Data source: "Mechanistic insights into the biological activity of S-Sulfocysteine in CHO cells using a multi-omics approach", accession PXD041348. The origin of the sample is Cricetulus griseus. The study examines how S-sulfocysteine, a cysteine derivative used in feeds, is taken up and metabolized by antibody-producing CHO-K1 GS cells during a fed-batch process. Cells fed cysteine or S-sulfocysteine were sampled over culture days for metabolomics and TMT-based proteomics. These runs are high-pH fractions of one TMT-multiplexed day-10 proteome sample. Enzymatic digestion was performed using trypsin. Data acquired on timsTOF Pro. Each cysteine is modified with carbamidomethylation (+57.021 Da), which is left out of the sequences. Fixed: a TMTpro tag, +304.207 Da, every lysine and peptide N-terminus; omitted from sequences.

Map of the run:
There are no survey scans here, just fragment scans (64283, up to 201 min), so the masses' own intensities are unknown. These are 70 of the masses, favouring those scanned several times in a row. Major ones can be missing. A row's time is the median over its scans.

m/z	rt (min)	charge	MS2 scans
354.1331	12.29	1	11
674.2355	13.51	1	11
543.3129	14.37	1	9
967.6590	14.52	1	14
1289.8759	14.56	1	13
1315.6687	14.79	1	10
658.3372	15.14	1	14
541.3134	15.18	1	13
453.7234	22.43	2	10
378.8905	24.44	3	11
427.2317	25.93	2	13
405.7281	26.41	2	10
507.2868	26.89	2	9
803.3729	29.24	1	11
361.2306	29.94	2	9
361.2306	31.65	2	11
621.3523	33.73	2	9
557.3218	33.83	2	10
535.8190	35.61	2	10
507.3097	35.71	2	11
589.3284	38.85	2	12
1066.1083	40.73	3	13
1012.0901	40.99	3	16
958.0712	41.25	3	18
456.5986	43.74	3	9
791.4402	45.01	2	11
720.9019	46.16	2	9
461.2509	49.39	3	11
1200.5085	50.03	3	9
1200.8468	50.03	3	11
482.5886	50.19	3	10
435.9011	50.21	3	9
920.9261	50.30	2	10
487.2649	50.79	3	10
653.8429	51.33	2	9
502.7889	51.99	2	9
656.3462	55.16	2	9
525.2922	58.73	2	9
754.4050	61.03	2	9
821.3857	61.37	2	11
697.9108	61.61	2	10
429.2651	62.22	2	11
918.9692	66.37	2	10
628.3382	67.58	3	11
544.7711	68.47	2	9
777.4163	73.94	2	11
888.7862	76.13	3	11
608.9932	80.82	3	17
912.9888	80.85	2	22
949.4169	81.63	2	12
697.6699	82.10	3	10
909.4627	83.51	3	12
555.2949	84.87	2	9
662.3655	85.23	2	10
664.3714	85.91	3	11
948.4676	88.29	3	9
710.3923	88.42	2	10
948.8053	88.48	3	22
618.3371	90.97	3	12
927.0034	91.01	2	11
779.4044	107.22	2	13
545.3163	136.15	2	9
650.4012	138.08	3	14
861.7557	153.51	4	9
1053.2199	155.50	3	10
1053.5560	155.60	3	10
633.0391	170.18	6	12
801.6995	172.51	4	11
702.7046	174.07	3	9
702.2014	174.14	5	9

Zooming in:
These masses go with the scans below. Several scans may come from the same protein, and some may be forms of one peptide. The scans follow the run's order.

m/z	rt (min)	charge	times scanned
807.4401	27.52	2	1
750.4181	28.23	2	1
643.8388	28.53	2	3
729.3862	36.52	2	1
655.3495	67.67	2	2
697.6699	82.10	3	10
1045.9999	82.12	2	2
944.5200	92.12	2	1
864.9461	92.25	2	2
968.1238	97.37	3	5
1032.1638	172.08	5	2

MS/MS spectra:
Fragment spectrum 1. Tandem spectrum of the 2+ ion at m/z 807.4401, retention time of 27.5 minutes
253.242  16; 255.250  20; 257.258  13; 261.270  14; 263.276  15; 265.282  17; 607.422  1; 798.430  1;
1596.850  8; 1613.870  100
Candidates:
* NENESEKR - 60%
Matched peaks: prec = 1613.87, prec-H2O^2+ = 798.43, y2 = 607.42

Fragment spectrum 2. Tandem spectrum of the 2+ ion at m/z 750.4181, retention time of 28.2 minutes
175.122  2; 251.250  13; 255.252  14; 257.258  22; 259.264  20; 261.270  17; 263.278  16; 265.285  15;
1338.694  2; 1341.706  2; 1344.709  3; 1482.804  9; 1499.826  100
Candidates:
* ENESEKR - 55%
Matched peaks: prec = 1499.83, y1 = 175.12

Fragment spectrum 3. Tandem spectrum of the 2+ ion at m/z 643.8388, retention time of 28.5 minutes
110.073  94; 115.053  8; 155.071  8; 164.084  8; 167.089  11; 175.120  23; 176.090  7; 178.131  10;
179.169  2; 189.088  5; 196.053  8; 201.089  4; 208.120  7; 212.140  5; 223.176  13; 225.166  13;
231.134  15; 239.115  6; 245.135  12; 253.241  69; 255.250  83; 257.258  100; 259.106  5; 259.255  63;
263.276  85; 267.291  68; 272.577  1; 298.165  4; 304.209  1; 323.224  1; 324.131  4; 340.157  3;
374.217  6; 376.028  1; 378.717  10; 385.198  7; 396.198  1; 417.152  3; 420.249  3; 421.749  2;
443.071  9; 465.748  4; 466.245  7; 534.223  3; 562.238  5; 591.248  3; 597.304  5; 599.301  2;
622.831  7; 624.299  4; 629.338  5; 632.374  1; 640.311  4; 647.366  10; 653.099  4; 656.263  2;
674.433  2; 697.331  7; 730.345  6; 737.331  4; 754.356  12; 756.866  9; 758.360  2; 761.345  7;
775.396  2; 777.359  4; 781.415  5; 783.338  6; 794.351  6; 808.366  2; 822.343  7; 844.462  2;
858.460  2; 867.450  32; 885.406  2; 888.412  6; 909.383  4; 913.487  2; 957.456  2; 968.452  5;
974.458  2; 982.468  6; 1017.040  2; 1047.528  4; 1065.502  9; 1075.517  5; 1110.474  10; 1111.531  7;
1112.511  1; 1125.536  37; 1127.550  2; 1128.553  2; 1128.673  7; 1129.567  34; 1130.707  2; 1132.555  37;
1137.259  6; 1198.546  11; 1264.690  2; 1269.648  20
Candidates:
* DLGGHEQAR - 40%
Matched peaks: immonium H = 110.07, y8 = 867.45, y1 = 175.12, y7 = 754.36, b4 = 647.37, y6 = 697.33, y3 = 374.22, y5 = 640.31, y7-NH3 = 737.33, b1 = 420.25, b6 = 913.49

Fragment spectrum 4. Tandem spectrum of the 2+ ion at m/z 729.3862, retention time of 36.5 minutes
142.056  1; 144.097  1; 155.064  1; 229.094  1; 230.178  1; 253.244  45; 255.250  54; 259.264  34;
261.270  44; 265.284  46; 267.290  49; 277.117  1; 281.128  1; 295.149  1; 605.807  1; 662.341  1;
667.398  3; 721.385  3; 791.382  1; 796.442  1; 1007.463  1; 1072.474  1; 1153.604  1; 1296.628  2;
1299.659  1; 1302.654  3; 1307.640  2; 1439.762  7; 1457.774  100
Candidates:
* NENESEK - 90%
Matched peaks: prec = 1457.77, y3 = 667.40, b4 = 791.38, b6 = 1007.46, b3 = 662.34, y4 = 796.44

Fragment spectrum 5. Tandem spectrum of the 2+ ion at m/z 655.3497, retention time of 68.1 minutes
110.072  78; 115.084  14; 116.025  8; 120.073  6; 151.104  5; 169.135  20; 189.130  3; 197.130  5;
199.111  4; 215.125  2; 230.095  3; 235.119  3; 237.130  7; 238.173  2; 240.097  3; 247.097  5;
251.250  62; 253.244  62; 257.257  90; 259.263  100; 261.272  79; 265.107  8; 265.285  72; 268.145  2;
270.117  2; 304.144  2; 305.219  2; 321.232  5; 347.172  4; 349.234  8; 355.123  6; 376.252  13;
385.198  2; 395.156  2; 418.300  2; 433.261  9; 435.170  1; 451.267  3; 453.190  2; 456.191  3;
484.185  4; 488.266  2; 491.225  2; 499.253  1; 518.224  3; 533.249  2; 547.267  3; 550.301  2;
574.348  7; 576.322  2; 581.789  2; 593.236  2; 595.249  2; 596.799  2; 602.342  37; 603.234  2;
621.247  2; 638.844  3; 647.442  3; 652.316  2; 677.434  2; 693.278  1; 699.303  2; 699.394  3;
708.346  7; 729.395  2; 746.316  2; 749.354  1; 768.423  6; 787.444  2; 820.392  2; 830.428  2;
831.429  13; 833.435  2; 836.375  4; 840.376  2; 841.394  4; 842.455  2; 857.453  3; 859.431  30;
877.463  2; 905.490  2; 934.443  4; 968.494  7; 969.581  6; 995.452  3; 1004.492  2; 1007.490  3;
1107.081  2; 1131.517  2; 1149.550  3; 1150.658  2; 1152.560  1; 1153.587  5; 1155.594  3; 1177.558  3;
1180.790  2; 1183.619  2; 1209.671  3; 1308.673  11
Candidates:
* APEPCHPVV - 40%
Matched peaks: immonium H = 110.07, b3 = 602.34, b5 = 859.43, b1 = 376.25, a5 = 831.43, a3 = 574.35, y6 = 708.35, y8 = 934.44, b7^2+ = 547.27, y4 = 451.27, b4 = 699.39, b8^2+ = 596.80

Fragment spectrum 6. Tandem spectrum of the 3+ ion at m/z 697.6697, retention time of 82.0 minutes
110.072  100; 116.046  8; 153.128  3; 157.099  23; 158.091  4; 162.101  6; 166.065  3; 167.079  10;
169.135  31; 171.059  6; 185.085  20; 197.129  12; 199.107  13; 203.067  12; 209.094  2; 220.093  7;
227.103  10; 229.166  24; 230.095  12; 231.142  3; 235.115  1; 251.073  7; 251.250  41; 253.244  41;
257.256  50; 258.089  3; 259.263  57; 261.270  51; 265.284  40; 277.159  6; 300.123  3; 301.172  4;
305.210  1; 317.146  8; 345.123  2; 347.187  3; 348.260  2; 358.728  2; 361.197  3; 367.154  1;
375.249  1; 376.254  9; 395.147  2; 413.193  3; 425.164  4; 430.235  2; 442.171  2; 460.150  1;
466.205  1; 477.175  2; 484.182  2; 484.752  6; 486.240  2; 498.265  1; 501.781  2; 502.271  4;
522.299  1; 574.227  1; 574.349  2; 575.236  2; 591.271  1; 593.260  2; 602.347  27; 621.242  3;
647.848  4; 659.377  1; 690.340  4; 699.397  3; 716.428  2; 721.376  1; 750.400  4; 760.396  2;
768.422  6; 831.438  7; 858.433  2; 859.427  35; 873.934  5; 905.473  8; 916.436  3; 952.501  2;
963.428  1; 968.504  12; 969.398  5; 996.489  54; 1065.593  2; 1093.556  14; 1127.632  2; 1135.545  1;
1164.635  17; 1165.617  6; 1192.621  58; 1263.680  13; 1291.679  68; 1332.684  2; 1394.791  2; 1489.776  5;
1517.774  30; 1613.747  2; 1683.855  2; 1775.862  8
Candidates:
* APEPCHPVVPEPCPSN - 99%
Matched peaks: immonium H = 110.07, b9 = 1291.68, b8 = 1192.62, b6 = 996.49, b5 = 859.43, b11 = 1517.77, b3 = 602.35, b7 = 1093.56, a9 = 1263.68, y2-NH3 = 203.07, b1 = 376.25, y3 = 317.15, a5 = 831.44, y2 = 220.09, a11 = 1489.78, int(PCHPVV) = 690.34, y3-NH3 = 300.12, b4 = 699.40, int(PEPCH) = 621.24, a3 = 574.35, a1 = 348.26, int(CPS) = 345.12, int(PCH) = 395.15, y4 = 477.18, int(PCHPV) = 591.27, y4-NH3 = 460.15, y5 = 574.23

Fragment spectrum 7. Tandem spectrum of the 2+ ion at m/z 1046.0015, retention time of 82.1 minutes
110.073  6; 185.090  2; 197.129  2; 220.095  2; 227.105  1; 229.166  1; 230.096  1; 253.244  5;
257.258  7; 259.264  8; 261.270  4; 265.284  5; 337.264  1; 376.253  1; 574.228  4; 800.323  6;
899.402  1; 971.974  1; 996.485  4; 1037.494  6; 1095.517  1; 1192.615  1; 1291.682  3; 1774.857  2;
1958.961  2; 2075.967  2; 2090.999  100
The same neutral mass as scan 6, in a different charge state and at about the same time. Shared peaks include scan 6's b1, b6, b8, b9, y2 and y5.
Candidates:
* APEPCHPVVPEPCPSN - 99%
Matched peaks: prec = 2091.00, immonium H = 110.07, y7 = 800.32, prec-NH3^2+ = 1037.49, b6 = 996.49, y5 = 574.23, b9 = 1291.68, b13 = 1774.86, b15 = 1958.96, y2 = 220.10, b1 = 376.25, y10 = 1095.52, b8 = 1192.62, y8 = 899.40

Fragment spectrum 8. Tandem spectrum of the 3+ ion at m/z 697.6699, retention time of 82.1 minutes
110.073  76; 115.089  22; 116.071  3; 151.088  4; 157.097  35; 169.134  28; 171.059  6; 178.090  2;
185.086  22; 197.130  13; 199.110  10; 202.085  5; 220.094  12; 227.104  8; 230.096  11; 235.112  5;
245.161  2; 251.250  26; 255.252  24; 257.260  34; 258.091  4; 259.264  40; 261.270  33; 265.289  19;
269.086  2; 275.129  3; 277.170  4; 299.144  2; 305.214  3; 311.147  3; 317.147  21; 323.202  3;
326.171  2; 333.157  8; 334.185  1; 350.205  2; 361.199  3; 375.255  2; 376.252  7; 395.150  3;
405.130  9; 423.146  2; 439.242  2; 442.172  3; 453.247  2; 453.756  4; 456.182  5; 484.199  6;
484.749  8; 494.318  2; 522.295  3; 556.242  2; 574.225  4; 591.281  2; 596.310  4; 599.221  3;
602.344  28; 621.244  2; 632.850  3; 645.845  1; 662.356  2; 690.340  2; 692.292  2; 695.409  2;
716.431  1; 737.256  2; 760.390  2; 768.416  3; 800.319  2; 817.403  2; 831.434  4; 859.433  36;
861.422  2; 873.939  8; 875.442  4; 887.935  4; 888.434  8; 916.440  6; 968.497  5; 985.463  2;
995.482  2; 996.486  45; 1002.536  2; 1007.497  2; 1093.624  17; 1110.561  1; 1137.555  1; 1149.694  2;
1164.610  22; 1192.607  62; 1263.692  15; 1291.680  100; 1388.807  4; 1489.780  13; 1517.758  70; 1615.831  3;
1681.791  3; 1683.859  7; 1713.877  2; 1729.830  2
The same neutral mass as scan 7, in a different charge state and at about the same time. The peaks in common include scan 7's b1, b6, b8, b9, y2, y5 and y7.
Candidates:
* APEPCHPVVPEPCPSN - 99%
Matched peaks: b9 = 1291.68, immonium H = 110.07, b11 = 1517.76, b8 = 1192.61, b6 = 996.49, b5 = 859.43, int(PV-CO) = 169.13, b3 = 602.34, a8 = 1164.61, y3 = 317.15, int(PV) = 197.13, a11 = 1489.78, y2 = 220.09, int(PC-CO) = 230.10, int(PE) = 227.10, b1 = 376.25, y2-H2O = 202.09, a6 = 968.50, y5 = 574.23, int(PC) = 258.09, b13^2+ = 887.94, a5 = 831.43, int(PCPS) = 442.17, int(PVVPE) = 522.30, int(PCH) = 395.15, whole tag = 305.21, int(VPE) = 326.17, int(PCHPVV) = 690.34, int(PEPCH) = 621.24, y7 = 800.32, int(HPV) = 334.19

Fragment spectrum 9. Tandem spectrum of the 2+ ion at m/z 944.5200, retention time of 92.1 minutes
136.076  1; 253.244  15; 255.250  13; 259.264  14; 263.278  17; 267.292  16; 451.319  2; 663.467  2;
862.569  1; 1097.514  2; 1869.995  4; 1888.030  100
Candidates:
* EDGQEYAQVIK - 90%
Matched peaks: prec = 1888.03, b7 = 1097.51, y1 = 451.32, y3 = 663.47, y5 = 862.57, immonium Y = 136.08

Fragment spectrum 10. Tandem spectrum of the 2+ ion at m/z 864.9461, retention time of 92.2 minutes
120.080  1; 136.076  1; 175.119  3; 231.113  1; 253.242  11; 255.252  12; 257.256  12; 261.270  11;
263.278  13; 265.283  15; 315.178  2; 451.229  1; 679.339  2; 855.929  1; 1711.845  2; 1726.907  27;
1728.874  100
Candidates:
* SGNTSALDVEFER - 90%
Matched peaks: prec = 1728.87, y1 = 175.12, y5 = 679.34, immonium F = 120.08, prec-H2O^2+ = 855.93, y3 = 451.23

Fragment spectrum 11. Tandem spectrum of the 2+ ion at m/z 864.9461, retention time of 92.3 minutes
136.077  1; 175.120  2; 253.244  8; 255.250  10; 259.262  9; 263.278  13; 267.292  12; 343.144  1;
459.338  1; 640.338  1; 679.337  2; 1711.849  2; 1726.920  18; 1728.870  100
Candidates:
* SGNTSALDVEFER - 60%
Matched peaks: prec = 1728.87, y1 = 175.12, y5 = 679.34

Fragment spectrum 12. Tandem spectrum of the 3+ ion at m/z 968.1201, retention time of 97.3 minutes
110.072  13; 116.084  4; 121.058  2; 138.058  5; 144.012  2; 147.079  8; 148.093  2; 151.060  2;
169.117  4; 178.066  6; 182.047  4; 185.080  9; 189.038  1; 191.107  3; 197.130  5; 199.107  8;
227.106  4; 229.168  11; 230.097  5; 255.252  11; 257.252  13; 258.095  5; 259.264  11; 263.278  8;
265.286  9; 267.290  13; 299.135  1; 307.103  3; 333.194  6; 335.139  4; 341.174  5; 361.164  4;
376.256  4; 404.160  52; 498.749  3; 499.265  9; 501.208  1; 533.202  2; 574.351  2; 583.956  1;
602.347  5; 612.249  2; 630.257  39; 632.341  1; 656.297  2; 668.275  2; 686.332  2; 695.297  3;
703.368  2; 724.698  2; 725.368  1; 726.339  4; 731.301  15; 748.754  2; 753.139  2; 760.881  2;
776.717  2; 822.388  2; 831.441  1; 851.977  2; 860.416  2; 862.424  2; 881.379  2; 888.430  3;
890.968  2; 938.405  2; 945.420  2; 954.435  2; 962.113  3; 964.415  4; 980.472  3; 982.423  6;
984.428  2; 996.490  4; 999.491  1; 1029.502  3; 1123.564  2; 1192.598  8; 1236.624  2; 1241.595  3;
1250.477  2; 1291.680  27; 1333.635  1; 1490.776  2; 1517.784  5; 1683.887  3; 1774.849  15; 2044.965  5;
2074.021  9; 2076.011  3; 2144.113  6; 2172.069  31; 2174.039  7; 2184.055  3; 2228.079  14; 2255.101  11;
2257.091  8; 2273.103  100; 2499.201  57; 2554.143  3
Compared with scan 7, the neutral mass is about 811.35 Da heavier. The peaks in common include that scan's b1, b6, b8, b9 and b13.
Candidates:
* APEPCHPVVPEPCPSNVTPEPCQ - 99%
Matched peaks: b18 = 2273.10, b20 = 2499.20, y3 = 404.16, y5 = 630.26, b17 = 2172.07, b9 = 1291.68, b13 = 1774.85, y6 = 731.30, immonium H = 110.07, b18-H2O = 2255.10, y1 = 147.08, int(TP) = 199.11, b8 = 1192.60, b3 = 602.35, b11 = 1517.78, int(PV) = 197.13, b1 = 376.26, b6 = 996.49, prec-H2O^3+ = 962.11, y2 = 307.10, b6^2+ = 498.75, b20-NH3^2+ = 1241.60, a3 = 574.35, y4 = 533.20, y5-H2O = 612.25, int(PEPCPS) = 668.28, int(PSN) = 299.14

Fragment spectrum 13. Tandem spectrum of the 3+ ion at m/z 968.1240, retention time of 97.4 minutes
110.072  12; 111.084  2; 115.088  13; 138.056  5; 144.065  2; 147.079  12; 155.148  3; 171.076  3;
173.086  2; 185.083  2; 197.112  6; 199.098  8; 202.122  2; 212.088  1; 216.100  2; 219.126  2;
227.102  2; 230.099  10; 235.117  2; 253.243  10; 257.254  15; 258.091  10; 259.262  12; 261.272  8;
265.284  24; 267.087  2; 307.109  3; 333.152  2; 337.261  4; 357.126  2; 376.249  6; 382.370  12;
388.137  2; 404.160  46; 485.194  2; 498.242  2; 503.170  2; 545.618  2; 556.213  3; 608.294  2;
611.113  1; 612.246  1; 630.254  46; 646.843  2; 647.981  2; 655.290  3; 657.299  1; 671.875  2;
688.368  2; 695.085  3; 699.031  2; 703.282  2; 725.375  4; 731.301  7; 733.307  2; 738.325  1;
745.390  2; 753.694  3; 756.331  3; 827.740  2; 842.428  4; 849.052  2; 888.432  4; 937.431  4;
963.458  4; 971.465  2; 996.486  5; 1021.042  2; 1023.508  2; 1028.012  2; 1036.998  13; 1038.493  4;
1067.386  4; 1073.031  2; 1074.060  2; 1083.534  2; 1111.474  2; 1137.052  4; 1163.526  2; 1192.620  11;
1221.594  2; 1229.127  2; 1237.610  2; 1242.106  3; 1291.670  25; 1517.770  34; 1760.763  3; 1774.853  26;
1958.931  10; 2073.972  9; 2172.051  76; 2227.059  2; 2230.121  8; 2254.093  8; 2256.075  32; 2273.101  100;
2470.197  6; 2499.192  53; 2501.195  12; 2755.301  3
Same precursor as scan 12 and at about the same time. The peaks in common include that scan's b17, b18, b20, y1, y2, y3, y5 and y6.
Candidates:
* APEPCHPVVPEPCPSNVTPEPCQ - 99%
Matched peaks: b18 = 2273.10, b17 = 2172.05, b20 = 2499.19, y5 = 630.25, y3 = 404.16, b11 = 1517.77, b18-NH3 = 2256.08, b13 = 1774.85, b9 = 1291.67, b16^2+ = 1037.00, immonium H = 110.07, y1 = 147.08, b8 = 1192.62, int(PC) = 258.09, b15 = 1958.93, y6 = 731.30, b1 = 376.25, b6 = 996.49, b18^2+ = 1137.05, y2 = 307.11, int(PCPSNV) = 655.29, int(PCPSN) = 556.21, int(PE) = 227.10, int(HP) = 235.12, y10-NH3 = 1111.47, y5-H2O = 612.25

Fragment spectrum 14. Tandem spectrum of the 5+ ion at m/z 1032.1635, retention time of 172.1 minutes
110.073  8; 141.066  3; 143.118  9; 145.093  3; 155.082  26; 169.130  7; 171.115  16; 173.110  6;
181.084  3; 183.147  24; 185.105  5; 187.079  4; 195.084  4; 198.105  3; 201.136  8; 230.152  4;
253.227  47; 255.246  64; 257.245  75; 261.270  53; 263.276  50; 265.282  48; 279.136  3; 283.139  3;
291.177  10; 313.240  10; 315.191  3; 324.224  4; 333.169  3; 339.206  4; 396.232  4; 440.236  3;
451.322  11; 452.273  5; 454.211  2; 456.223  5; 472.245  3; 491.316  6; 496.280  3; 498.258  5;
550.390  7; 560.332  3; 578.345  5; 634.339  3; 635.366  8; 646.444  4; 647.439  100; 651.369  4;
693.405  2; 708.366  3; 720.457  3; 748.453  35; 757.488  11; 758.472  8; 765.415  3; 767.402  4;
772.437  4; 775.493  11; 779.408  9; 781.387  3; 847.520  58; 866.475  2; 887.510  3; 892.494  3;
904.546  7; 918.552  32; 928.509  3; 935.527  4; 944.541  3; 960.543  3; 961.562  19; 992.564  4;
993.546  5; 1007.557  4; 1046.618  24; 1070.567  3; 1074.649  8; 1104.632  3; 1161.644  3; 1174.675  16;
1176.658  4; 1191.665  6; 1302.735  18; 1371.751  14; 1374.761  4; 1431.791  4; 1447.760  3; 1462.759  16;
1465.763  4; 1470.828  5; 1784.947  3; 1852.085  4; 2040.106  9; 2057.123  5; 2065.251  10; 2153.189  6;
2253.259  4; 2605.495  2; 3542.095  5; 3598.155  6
Candidates: not identified

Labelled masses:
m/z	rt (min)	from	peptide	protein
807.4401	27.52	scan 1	NENESEKR (uncertain)	non-specific serine/threonine protein kinase (A0A061I1H8), if the peptide is right
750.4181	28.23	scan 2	ENESEKR (uncertain)	non-specific serine/threonine protein kinase (A0A061I1H8), if the peptide is right
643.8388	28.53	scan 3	DLGGHEQAR (only a guess)	Sar1a, if the peptide is right
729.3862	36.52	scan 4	NENESEK	non-specific serine/threonine protein kinase (A0A061I1H8)
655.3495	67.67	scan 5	APEPCHPVV (only a guess)	Cornifin alpha (A0A8C2LP27), if the peptide is right
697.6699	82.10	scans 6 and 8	APEPCHPVVPEPCPSN	Cornifin alpha (A0A8C2LP27)
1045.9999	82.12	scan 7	APEPCHPVVPEPCPSN	Cornifin alpha (A0A8C2LP27)
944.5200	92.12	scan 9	EDGQEYAQVIK	non-specific serine/threonine protein kinase (A0A061I1H8)
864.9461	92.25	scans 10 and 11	SGNTSALDVEFER	PEX5
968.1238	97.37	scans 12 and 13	APEPCHPVVPEPCPSNVTPEPCQ	Cornifin alpha (A0A8C2LP27)
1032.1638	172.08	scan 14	unlabelled	-

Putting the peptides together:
- Scans 4 and 9: 2 peptides of non-specific serine/threonine protein kinase (H671_xg19889, A0A061I1H8). These scans cover residues 777-783 and 790-800 of its 904 residues. Scans 1 and 2 may belong here too.
- Scans 6, 7, 8, 12 and 13: 2 peptides of Cornifin alpha (LOC100760951, A0A8C2LP27). These scans cover residues 101-123 of its 129 residues. Scan 5 may belong here too.